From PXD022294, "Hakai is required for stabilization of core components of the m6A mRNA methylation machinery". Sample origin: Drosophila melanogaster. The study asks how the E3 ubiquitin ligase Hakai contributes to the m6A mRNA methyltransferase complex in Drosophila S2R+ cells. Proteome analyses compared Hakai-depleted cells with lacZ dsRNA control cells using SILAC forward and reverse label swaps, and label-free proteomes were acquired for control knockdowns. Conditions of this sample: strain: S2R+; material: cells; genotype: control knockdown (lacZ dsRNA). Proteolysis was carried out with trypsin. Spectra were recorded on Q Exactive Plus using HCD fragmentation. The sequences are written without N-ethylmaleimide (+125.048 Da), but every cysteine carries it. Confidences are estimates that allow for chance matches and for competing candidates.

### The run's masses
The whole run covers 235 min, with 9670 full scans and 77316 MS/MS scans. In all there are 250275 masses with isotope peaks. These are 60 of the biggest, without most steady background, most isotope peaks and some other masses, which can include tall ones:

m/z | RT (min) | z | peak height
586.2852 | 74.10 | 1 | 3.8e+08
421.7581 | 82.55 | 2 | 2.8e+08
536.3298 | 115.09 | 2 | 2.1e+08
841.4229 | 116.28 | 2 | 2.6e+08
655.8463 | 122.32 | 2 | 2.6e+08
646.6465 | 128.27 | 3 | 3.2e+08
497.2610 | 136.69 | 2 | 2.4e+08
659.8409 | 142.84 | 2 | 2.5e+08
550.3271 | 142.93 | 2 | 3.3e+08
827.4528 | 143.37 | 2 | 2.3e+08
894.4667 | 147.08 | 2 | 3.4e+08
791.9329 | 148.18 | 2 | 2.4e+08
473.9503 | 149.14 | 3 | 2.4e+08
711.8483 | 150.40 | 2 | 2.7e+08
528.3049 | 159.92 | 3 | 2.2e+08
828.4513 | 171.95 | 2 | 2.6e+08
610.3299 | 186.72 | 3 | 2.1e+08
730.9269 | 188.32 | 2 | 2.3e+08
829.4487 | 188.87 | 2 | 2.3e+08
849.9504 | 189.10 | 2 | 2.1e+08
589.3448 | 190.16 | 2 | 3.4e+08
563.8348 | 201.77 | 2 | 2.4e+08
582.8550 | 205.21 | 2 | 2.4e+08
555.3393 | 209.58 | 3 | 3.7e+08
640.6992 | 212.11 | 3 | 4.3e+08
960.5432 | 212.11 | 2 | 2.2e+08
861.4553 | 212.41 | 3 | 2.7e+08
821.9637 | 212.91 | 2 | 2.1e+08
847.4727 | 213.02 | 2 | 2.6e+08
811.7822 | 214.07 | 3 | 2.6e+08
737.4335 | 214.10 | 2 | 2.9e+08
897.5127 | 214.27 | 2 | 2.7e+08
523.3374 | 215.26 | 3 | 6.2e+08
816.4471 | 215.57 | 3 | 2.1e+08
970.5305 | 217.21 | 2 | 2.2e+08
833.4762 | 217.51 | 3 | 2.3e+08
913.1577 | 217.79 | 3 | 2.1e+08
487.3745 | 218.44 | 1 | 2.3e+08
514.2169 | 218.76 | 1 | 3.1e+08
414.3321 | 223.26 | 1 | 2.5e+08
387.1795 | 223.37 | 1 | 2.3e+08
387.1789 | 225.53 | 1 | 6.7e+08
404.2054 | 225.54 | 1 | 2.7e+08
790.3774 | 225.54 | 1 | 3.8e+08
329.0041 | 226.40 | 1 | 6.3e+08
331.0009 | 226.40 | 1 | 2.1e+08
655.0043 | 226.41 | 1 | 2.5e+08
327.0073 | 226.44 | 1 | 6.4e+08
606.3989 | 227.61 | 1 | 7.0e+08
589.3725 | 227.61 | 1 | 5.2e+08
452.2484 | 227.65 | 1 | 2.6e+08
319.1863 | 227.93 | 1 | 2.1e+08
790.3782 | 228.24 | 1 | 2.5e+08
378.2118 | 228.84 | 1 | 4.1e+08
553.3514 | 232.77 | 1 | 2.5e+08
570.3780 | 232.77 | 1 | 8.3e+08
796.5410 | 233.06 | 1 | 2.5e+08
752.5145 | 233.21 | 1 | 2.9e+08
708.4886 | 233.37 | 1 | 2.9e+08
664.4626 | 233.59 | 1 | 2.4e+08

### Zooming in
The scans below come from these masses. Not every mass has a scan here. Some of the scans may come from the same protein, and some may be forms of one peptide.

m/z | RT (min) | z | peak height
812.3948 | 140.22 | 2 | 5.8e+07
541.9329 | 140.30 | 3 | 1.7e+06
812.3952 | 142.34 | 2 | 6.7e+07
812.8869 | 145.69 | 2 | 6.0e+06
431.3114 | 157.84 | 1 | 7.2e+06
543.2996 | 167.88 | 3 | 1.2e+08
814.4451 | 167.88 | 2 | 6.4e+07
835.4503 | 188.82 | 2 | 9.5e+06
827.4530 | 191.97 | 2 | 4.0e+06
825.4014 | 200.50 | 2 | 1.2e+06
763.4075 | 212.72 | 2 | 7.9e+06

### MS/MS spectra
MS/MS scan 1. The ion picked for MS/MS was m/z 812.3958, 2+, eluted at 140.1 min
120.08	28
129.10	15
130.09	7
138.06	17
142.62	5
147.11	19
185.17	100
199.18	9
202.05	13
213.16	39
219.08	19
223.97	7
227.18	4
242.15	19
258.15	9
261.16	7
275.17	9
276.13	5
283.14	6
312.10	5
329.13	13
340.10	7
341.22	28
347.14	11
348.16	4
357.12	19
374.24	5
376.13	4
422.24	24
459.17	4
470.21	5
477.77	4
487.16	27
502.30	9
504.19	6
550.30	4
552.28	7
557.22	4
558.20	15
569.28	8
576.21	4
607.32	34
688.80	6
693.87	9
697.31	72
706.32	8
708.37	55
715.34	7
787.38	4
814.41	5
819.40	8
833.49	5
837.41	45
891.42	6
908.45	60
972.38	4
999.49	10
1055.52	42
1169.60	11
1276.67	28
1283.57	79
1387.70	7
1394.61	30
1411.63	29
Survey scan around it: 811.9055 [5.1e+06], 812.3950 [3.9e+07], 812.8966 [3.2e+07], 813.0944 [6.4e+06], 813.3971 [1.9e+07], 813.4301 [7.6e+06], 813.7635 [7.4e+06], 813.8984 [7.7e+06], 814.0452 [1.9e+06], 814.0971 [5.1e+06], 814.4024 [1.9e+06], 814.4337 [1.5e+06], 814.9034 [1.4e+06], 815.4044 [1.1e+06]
Proposed peptide: VIQCFAETGQFQK 0.99
Assigned peaks: 120.08 = F immonium; 129.10 = y(1)-H2O; 130.09 = y(1)-NH3; 147.11 = y(1); 185.17 = a(2); 213.16 = b(2); 242.15 = internal-IQ; 258.15 = y(2)-NH3; 275.17 = y(2); 276.13 = internal-QF; 329.13 = internal-QC-CO; 341.22 = b(3); 348.16 = internal-FAE; 357.12 = internal-QC; 376.13 = internal-CF; 422.24 = y(3); 470.21 = internal-IQC; 504.19 = internal-QCF; 550.30 = y(4); 569.28 = b(4); 576.21 = internal-CFAE; 607.32 = y(5); 697.31 = y(11)-H2O++; 706.32 = y(11)++; 708.37 = y(6); 787.38 = b(6); 819.40 = y(7)-H2O; 837.41 = y(7); 891.42 = y(8)-NH3; 908.45 = y(8); 1055.52 = y(9); 1283.57 = y(10); 1394.61 = y(11)-NH3; 1411.63 = y(11)
Probably co-isolated: AM[Oxidation]QPMTNFAIQLNK/2 at m/z 811.90, with 219.08 = b(2); 261.16 = y(2); 347.14 = b(3); 374.24 = y(3); 502.30 = y(4); 833.49 = y(7); 1276.67 = y(11)

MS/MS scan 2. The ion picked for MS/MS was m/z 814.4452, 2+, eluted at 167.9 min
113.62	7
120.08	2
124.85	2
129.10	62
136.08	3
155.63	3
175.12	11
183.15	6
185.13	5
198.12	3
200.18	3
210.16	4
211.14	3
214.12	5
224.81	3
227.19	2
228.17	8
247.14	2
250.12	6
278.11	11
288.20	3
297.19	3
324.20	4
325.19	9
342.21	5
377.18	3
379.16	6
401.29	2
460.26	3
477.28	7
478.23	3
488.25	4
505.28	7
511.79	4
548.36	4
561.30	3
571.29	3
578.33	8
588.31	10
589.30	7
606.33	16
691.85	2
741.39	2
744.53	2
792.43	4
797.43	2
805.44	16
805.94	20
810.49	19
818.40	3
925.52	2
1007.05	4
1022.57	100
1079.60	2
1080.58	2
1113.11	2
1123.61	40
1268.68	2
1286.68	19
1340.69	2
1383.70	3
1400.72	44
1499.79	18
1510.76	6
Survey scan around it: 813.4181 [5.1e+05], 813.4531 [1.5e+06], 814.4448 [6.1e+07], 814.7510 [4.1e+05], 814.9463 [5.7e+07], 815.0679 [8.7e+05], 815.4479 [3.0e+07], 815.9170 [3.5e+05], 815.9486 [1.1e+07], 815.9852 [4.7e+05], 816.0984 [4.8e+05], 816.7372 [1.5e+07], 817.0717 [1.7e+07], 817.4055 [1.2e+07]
Proposed peptide: KVNYTPDYVFLLR 0.99
Assigned peaks: 120.08 = F immonium; 136.08 = Y immonium; 175.12 = y(1); 200.18 = a(2); 210.16 = b(2)-H2O; 211.14 = b(2)-NH3; 214.12 = internal-VN; 228.17 = b(2); 247.14 = internal-VF; 250.12 = internal-NY-CO; 278.11 = internal-NY; 288.20 = y(2); 324.20 = b(3)-H2O; 325.19 = b(3)-NH3; 342.21 = b(3); 377.18 = internal-VNY; 379.16 = internal-NYT; 401.29 = y(3); 477.28 = a(4); 478.23 = internal-VNYT; 488.25 = b(4)-NH3; 505.28 = b(4); 511.79 = y(8)++; 548.36 = y(4); 578.33 = a(5); 588.31 = b(5)-H2O; 589.30 = b(5)-NH3; 606.33 = b(5); 691.85 = y(11)-H2O++; 741.39 = y(12)-H2O++; 805.44 = precursor-H2O++; 805.94 = precursor-NH3++; 810.49 = y(6); 818.40 = b(7); 925.52 = y(7); 1022.57 = y(8); 1123.61 = y(9); 1268.68 = y(10)-H2O; 1286.68 = y(10); 1340.69 = b(11); 1383.70 = y(11)-NH3; 1400.72 = y(11); 1499.79 = y(12)

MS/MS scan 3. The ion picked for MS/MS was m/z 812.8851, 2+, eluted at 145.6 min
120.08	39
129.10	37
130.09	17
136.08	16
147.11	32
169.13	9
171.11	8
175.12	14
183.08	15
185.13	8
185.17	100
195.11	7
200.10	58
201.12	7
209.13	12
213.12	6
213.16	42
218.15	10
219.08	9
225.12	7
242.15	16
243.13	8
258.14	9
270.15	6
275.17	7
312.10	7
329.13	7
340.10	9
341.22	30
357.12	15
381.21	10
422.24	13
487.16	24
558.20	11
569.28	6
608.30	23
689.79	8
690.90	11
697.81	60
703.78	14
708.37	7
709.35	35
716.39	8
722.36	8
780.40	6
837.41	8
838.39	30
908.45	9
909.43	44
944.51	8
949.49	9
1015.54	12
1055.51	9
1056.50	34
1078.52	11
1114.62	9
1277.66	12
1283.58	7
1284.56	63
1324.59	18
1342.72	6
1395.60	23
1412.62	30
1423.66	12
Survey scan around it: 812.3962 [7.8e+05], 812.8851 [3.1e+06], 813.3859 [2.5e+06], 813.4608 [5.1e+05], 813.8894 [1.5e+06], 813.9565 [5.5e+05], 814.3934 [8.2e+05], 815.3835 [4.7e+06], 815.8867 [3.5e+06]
Compared with scan 1, this peptide measures about 0.98 Da heavier. The peaks in common include that scan's b(2), b(3), b(4), y(1), y(2) and y(3). Moved by the same mass: scan 1's y(5) to 608.30, y(6) to 709.35, y(7) to 838.39, y(8) to 909.43, y(9) to 1056.50.
Proposed peptide: VIQCFAETGQ[Deamidated]FQK 0.98
Assigned peaks: 120.08 = F immonium; 129.10 = y(1)-H2O; 130.09 = y(1)-NH3; 147.11 = y(1); 185.17 = a(2); 213.16 = b(2); 242.15 = internal-IQ; 258.14 = y(2)-NH3; 275.17 = y(2); 329.13 = internal-QC-CO; 341.22 = b(3); 357.12 = internal-QC; 422.24 = y(3); 569.28 = b(4); 608.30 = y(5); 697.81 = y(11)-H2O++; 709.35 = y(6); 838.39 = y(7); 909.43 = y(8); 1056.50 = y(9); 1284.56 = y(10); 1395.60 = y(11)-NH3; 1412.62 = y(11)

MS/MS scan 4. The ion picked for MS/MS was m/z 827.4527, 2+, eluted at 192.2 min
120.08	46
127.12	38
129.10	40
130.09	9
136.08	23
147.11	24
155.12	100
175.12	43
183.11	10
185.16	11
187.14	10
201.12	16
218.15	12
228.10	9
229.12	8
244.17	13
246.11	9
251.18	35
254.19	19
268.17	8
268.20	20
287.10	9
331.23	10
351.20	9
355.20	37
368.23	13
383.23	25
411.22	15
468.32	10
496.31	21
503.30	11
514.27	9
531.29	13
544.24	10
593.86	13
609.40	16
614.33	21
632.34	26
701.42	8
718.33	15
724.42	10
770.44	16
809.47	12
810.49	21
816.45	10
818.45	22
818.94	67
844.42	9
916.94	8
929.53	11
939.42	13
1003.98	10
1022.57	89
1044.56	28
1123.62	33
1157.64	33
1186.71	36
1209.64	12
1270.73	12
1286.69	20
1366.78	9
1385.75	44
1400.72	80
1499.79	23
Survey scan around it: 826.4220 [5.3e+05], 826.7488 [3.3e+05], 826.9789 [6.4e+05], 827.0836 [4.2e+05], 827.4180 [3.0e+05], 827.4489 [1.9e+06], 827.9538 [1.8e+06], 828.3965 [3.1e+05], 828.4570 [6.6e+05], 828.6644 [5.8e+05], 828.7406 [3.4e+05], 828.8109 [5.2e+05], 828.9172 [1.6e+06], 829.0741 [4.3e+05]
Relative to scan 2, the neutral mass is about 26.02 Da heavier. Shared peaks include that scan's y(1), y(6), y(8), y(9), y(10), y(11) and y(12). Moved by the same mass: scan 2's b(2) to 254.19, b(3) to 368.23, b(4) to 531.29, b(5) to 632.34, b(7) to 844.42.
Proposed peptide: [Delta:H(2)C(2)]-KVNYTPDYVFLLR 0.80
Assigned peaks: 120.08 = F immonium; 127.12 = a(1); 136.08 = Y immonium; 155.12 = b(1); 175.12 = y(1); 254.19 = b(2); 351.20 = b(3)-NH3; 368.23 = b(3); 503.30 = a(4); 514.27 = b(4)-NH3; 531.29 = b(4); 614.33 = b(5)-H2O; 632.34 = b(5); 810.49 = y(6); 818.45 = precursor-H2O++; 818.94 = precursor-NH3++; 844.42 = b(7); 1022.57 = y(8); 1123.62 = y(9); 1286.69 = y(10); 1400.72 = y(11); 1499.79 = y(12)

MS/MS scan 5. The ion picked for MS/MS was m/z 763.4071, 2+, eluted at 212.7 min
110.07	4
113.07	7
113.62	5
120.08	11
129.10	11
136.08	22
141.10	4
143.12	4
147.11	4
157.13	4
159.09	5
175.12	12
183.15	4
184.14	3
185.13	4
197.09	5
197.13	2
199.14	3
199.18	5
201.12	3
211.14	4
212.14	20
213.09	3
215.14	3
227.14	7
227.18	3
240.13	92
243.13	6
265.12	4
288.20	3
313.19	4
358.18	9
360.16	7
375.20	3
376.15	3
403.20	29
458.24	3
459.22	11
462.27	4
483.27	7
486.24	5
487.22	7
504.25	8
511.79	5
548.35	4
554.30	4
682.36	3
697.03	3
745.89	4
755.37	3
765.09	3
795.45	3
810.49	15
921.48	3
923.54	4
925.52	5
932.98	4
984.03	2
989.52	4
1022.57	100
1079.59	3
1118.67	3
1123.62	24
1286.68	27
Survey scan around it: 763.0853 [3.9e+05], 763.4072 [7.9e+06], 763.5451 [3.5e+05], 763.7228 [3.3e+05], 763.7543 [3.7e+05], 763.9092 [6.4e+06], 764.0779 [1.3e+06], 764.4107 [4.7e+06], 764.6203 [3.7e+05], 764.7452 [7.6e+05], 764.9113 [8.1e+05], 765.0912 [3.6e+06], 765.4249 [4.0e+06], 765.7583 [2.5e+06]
Relative to scan 2, this peptide measures about 102.08 Da lighter. The peaks in common include that scan's y(2), y(4), y(6), y(7), y(8), y(8)++, y(9) and y(10). Moved by the same mass: scan 2's b(3) to 240.13 (b(2) here), b(4) to 403.20 (b(3) here), b(5) to 504.25 (b(4) here).
Proposed peptide: [Delta:H(2)C(2)]-VNYTPDYVFLLR 0.85
Assigned peaks: 120.08 = F immonium; 136.08 = Y immonium; 175.12 = y(1); 199.18 = internal-LL-CO; 212.14 = a(2); 213.09 = internal-PD; 227.18 = internal-LL; 240.13 = b(2); 265.12 = internal-YT; 288.20 = y(2); 375.20 = a(3); 376.15 = internal-PDY; 403.20 = b(3); 486.24 = b(4)-H2O; 487.22 = b(4)-NH3; 504.25 = b(4); 511.79 = y(8)++; 548.35 = y(4); 810.49 = y(6); 925.52 = y(7); 1022.57 = y(8); 1123.62 = y(9); 1286.68 = y(10)

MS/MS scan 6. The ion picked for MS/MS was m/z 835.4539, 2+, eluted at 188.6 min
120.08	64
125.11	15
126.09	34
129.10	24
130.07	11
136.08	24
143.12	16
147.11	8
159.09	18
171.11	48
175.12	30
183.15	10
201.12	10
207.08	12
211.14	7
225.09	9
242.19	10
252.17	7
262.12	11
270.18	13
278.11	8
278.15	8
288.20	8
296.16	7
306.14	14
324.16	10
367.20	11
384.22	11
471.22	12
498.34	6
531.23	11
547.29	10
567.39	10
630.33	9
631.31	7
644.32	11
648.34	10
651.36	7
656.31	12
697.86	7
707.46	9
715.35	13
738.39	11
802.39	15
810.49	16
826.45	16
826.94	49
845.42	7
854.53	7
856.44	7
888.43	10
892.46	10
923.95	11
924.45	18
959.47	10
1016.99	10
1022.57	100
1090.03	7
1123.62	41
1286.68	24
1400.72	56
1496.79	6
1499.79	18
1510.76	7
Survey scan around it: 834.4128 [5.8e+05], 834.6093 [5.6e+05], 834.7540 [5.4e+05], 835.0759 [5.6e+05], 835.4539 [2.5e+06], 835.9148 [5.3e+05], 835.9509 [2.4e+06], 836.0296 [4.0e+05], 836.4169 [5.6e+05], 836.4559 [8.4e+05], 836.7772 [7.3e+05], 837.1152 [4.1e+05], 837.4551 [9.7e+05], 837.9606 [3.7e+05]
Compared with scan 2, this peptide measures about 42.02 Da heavier. The peaks in common include that scan's y(1), y(2), y(6), y(8), y(9), y(10), y(11) and y(12). Shifted by that mass: scan 2's b(2) to 270.18, b(3) to 384.22, b(4) to 547.29, b(5) to 648.34.
Proposed peptide: [Acetyl]-KVNYTPDYVFLLR 0.90
Assigned peaks: 120.08 = F immonium; 136.08 = Y immonium; 143.12 = a(1); 171.11 = b(1); 175.12 = y(1); 242.19 = a(2); 252.17 = b(2)-H2O; 270.18 = b(2); 278.11 = internal-NY; 288.20 = y(2); 367.20 = b(3)-NH3; 384.22 = b(3); 547.29 = b(4); 630.33 = b(5)-H2O; 631.31 = b(5)-NH3; 648.34 = b(5); 810.49 = y(6); 826.45 = precursor-H2O++; 826.94 = precursor-NH3++; 1022.57 = y(8); 1123.62 = y(9); 1286.68 = y(10); 1400.72 = y(11); 1499.79 = y(12)

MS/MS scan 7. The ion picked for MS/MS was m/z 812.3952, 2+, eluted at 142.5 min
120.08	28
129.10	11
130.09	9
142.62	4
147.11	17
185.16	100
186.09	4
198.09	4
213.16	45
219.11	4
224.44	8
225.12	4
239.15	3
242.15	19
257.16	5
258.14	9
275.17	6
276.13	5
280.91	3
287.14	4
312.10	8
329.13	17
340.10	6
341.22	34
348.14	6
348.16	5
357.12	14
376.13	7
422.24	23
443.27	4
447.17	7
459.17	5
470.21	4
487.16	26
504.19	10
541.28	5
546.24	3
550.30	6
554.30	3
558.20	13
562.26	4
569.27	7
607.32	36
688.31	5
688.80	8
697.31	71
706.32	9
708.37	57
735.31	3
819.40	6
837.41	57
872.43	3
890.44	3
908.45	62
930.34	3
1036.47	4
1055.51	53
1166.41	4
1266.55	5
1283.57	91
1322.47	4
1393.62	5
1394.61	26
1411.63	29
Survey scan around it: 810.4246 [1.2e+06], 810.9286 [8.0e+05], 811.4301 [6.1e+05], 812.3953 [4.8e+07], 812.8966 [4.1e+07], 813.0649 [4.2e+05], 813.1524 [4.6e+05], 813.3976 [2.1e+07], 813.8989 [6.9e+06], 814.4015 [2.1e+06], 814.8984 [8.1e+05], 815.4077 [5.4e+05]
Same precursor as scan 1, but 2 min later. Shared peaks include scan 1's y(5), y(6), y(7), y(8), y(9), y(10), y(11) and y(11)++.
Proposed peptide: VIQCFAETGQFQK 0.99
Assigned peaks: 120.08 = F immonium; 129.10 = y(1)-H2O; 130.09 = y(1)-NH3; 147.11 = y(1); 185.16 = a(2); 186.09 = internal-GQ; 213.16 = b(2); 219.11 = internal-FA; 242.15 = internal-IQ; 257.16 = y(2)-H2O; 258.14 = y(2)-NH3; 275.17 = y(2); 276.13 = internal-QF; 287.14 = internal-TGQ; 329.13 = internal-QC-CO; 341.22 = b(3); 348.14 = internal-CF-CO; 348.16 = internal-FAE; 357.12 = internal-QC; 376.13 = internal-CF; 422.24 = y(3); 447.17 = internal-CFA; 470.21 = internal-IQC; 504.19 = internal-QCF; 541.28 = a(4); 550.30 = y(4); 569.27 = b(4); 607.32 = y(5); 697.31 = y(11)-H2O++; 706.32 = y(11)++; 708.37 = y(6); 819.40 = y(7)-H2O; 837.41 = y(7); 890.44 = y(8)-H2O; 908.45 = y(8); 1055.51 = y(9); 1266.55 = y(10)-NH3; 1283.57 = y(10); 1393.62 = y(11)-H2O; 1394.61 = y(11)-NH3; 1411.63 = y(11)

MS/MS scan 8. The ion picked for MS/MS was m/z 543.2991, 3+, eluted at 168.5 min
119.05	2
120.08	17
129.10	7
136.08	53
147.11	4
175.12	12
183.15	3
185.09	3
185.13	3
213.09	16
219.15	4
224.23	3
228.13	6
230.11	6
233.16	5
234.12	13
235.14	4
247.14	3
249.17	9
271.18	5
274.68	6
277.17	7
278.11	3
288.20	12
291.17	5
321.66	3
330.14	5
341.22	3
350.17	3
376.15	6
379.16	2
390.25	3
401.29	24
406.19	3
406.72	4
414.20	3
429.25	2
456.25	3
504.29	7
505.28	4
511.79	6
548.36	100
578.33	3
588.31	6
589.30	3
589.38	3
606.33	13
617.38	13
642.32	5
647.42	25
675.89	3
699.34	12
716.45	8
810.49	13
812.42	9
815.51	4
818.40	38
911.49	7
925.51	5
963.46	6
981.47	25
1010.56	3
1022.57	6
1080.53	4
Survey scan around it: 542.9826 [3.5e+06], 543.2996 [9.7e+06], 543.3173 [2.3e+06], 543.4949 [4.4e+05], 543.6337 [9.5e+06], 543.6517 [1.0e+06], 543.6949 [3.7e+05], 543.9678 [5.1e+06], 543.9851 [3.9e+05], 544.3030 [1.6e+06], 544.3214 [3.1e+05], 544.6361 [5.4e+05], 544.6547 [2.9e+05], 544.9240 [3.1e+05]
The same neutral mass as scan 2, at another charge. The peaks in common include that scan's y(1), y(2), y(3), y(4), y(6), y(7), y(8) and y(8)++.
Proposed peptide: KVNYTPDYVFLLR 0.99
Assigned peaks: 120.08 = F immonium; 136.08 = Y immonium; 175.12 = y(1); 185.09 = internal-PD-CO; 213.09 = internal-PD; 219.15 = internal-VF-CO; 247.14 = internal-VF; 271.18 = y(2)-NH3; 274.68 = y(4)++; 278.11 = internal-NY; 288.20 = y(2); 376.15 = internal-PDY; 379.16 = internal-NYT; 401.29 = y(3); 511.79 = y(8)++; 548.36 = y(4); 578.33 = a(5); 588.31 = b(5)-H2O; 589.30 = b(5)-NH3; 606.33 = b(5); 647.42 = y(5); 810.49 = y(6); 818.40 = b(7); 925.51 = y(7); 963.46 = b(8)-H2O; 981.47 = b(8); 1022.57 = y(8); 1080.53 = b(9)

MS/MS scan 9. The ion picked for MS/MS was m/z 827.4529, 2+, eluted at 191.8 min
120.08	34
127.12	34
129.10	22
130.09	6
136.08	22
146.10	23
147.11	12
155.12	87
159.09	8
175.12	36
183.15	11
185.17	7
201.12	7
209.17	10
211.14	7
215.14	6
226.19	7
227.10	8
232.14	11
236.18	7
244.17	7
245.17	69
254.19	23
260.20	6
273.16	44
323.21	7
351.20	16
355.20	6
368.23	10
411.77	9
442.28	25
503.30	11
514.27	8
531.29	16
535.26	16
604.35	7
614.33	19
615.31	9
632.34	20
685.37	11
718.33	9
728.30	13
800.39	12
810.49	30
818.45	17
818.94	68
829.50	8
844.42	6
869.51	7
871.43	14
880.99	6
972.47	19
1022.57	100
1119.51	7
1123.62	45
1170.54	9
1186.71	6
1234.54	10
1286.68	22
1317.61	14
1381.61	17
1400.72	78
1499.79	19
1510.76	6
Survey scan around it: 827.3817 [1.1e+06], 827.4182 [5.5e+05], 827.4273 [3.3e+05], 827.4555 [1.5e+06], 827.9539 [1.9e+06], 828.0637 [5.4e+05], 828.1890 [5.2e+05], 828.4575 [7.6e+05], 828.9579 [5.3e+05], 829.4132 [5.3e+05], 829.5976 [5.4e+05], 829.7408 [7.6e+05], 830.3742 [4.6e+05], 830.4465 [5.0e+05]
Against scan 2, the neutral mass is about 26.02 Da heavier. Shared peaks include scan 2's y(1), y(6), y(8), y(9), y(10), y(11) and y(12). Moved by the same mass: that scan's b(2) to 254.19, b(3) to 368.23, b(4) to 531.29, b(5) to 632.34, b(7) to 844.42.
Proposed peptide: [Delta:H(2)C(2)]-KVNYTPDYVFLLR 0.90
Assigned peaks: 120.08 = F immonium; 127.12 = a(1); 136.08 = Y immonium; 155.12 = b(1); 175.12 = y(1); 226.19 = a(2); 236.18 = b(2)-H2O; 254.19 = b(2); 351.20 = b(3)-NH3; 368.23 = b(3); 503.30 = a(4); 514.27 = b(4)-NH3; 531.29 = b(4); 604.35 = a(5); 614.33 = b(5)-H2O; 615.31 = b(5)-NH3; 632.34 = b(5); 810.49 = y(6); 818.45 = precursor-H2O++; 818.94 = precursor-NH3++; 844.42 = b(7); 1022.57 = y(8); 1123.62 = y(9); 1286.68 = y(10); 1400.72 = y(11); 1499.79 = y(12)

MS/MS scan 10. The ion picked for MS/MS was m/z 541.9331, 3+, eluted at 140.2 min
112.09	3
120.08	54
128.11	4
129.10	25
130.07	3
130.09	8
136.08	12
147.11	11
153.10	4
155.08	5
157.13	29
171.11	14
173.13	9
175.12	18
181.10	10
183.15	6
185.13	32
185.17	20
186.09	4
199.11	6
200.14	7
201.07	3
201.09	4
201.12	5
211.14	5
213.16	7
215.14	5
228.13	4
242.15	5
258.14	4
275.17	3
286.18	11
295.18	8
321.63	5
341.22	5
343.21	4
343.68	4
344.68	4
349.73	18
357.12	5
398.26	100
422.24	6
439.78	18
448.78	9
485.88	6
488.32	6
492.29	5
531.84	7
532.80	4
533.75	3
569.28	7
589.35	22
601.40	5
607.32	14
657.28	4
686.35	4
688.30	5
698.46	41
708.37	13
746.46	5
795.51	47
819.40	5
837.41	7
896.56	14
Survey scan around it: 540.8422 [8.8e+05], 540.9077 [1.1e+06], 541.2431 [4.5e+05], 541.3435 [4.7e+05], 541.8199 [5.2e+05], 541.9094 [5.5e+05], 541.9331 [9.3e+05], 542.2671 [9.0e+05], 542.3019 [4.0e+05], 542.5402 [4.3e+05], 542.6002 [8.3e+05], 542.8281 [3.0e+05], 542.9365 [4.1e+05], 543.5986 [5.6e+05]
Same neutral mass as scan 1, at another charge and at about the same time. The peaks in common include scan 1's b(3), b(4), y(1), y(2), y(3), y(5), y(6) and y(7).
Proposed peptide: VIQCFAETGQFQK 0.99
Assigned peaks: 120.08 = F immonium; 129.10 = y(1)-H2O; 130.09 = y(1)-NH3; 147.11 = y(1); 185.17 = a(2); 213.16 = b(2); 258.14 = y(2)-NH3; 275.17 = y(2); 341.22 = b(3); 422.24 = y(3); 569.28 = b(4); 607.32 = y(5); 708.37 = y(6); 819.40 = y(7)-H2O; 837.41 = y(7)

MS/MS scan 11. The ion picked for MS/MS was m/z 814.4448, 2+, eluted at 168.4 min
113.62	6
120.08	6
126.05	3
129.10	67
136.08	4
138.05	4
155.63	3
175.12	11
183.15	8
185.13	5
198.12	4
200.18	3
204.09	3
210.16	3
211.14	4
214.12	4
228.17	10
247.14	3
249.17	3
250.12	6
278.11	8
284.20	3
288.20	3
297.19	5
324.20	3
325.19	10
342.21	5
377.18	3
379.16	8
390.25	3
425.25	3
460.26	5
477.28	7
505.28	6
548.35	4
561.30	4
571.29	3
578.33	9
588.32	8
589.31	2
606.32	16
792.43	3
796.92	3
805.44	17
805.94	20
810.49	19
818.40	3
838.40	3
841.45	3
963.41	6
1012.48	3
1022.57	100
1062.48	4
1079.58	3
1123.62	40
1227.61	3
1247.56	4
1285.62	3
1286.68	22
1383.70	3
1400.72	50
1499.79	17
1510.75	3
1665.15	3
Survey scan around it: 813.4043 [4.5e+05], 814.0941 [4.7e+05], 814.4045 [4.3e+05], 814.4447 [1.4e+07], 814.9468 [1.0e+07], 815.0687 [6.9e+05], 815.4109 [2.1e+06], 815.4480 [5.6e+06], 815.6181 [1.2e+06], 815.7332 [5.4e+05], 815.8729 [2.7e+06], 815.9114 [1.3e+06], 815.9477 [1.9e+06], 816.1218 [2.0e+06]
The same neutral mass as scan 8, in a different charge state and at about the same time. The peaks in common include scan 8's b(5), b(7), y(1), y(2), y(4), y(6) and y(8).
Proposed peptide: KVNYTPDYVFLLR 0.99
Assigned peaks: 120.08 = F immonium; 136.08 = Y immonium; 175.12 = y(1); 200.18 = a(2); 210.16 = b(2)-H2O; 211.14 = b(2)-NH3; 214.12 = internal-VN; 228.17 = b(2); 247.14 = internal-VF; 250.12 = internal-NY-CO; 278.11 = internal-NY; 288.20 = y(2); 324.20 = b(3)-H2O; 325.19 = b(3)-NH3; 342.21 = b(3); 377.18 = internal-VNY; 379.16 = internal-NYT; 477.28 = a(4); 505.28 = b(4); 548.35 = y(4); 578.33 = a(5); 588.32 = b(5)-H2O; 606.32 = b(5); 805.44 = precursor-H2O++; 805.94 = precursor-NH3++; 810.49 = y(6); 818.40 = b(7); 1022.57 = y(8); 1123.62 = y(9); 1227.61 = b(10); 1286.68 = y(10); 1383.70 = y(11)-NH3; 1400.72 = y(11); 1499.79 = y(12)

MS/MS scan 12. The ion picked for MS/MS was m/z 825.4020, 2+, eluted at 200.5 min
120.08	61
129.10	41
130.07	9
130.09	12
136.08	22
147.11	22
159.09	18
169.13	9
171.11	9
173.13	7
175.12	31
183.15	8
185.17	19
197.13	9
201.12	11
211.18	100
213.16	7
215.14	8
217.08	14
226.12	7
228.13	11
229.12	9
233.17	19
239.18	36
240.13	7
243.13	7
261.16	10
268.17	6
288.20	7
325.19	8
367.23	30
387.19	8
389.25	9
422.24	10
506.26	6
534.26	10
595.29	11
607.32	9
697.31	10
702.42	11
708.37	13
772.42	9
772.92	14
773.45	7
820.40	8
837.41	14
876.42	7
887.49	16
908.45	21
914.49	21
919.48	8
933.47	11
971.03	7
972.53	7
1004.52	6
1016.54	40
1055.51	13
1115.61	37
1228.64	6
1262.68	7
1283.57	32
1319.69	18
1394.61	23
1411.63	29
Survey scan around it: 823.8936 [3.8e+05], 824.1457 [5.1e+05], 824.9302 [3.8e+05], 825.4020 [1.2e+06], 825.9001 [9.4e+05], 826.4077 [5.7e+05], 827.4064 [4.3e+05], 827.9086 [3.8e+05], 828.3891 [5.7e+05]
Against scan 10, this peptide measures about 26.01 Da heavier. Recurring here: that scan's y(1), y(3), y(5), y(6) and y(7). Shifted by that mass: scan 10's b(2) to 239.18, b(3) to 367.23, b(4) to 595.29.
Proposed peptide: [Delta:H(2)C(2)]-VIQCFAETGQFQK 0.80
Assigned peaks: 120.08 = F immonium; 129.10 = y(1)-H2O; 130.09 = y(1)-NH3; 147.11 = y(1); 211.18 = a(2); 239.18 = b(2); 367.23 = b(3); 422.24 = y(3); 595.29 = b(4); 607.32 = y(5); 697.31 = y(11)-H2O++; 708.37 = y(6); 837.41 = y(7); 908.45 = y(8); 1055.51 = y(9); 1283.57 = y(10); 1394.61 = y(11)-NH3; 1411.63 = y(11)

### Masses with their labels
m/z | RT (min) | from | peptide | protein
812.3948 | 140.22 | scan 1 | VIQCFAETGQFQK | Chc
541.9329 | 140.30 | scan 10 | VIQCFAETGQFQK | Chc
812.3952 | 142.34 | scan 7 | VIQCFAETGQFQK | Chc
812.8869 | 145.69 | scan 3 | VIQCFAETGQ[Deamidated]FQK | Chc
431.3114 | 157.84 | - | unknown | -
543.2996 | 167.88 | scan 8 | KVNYTPDYVFLLR | Chc
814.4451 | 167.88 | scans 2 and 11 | KVNYTPDYVFLLR | Chc
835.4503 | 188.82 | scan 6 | [Acetyl]-KVNYTPDYVFLLR | Chc
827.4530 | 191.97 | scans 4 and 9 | [Delta:H(2)C(2)]-KVNYTPDYVFLLR | Chc
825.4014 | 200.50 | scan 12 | [Delta:H(2)C(2)]-VIQCFAETGQFQK (uncertain) | Chc, if the peptide is right
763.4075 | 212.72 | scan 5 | [Delta:H(2)C(2)]-VNYTPDYVFLLR | Chc

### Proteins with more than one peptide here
- Scans 1, 2, 3, 5, 6, 7, 8, 9, 10 and 11: 3 peptides of Clathrin heavy chain (Chc, P29742). These scans cover residues 489-501 and 508-520 of its 1678 residues. Scans 4 and 12 may belong here too.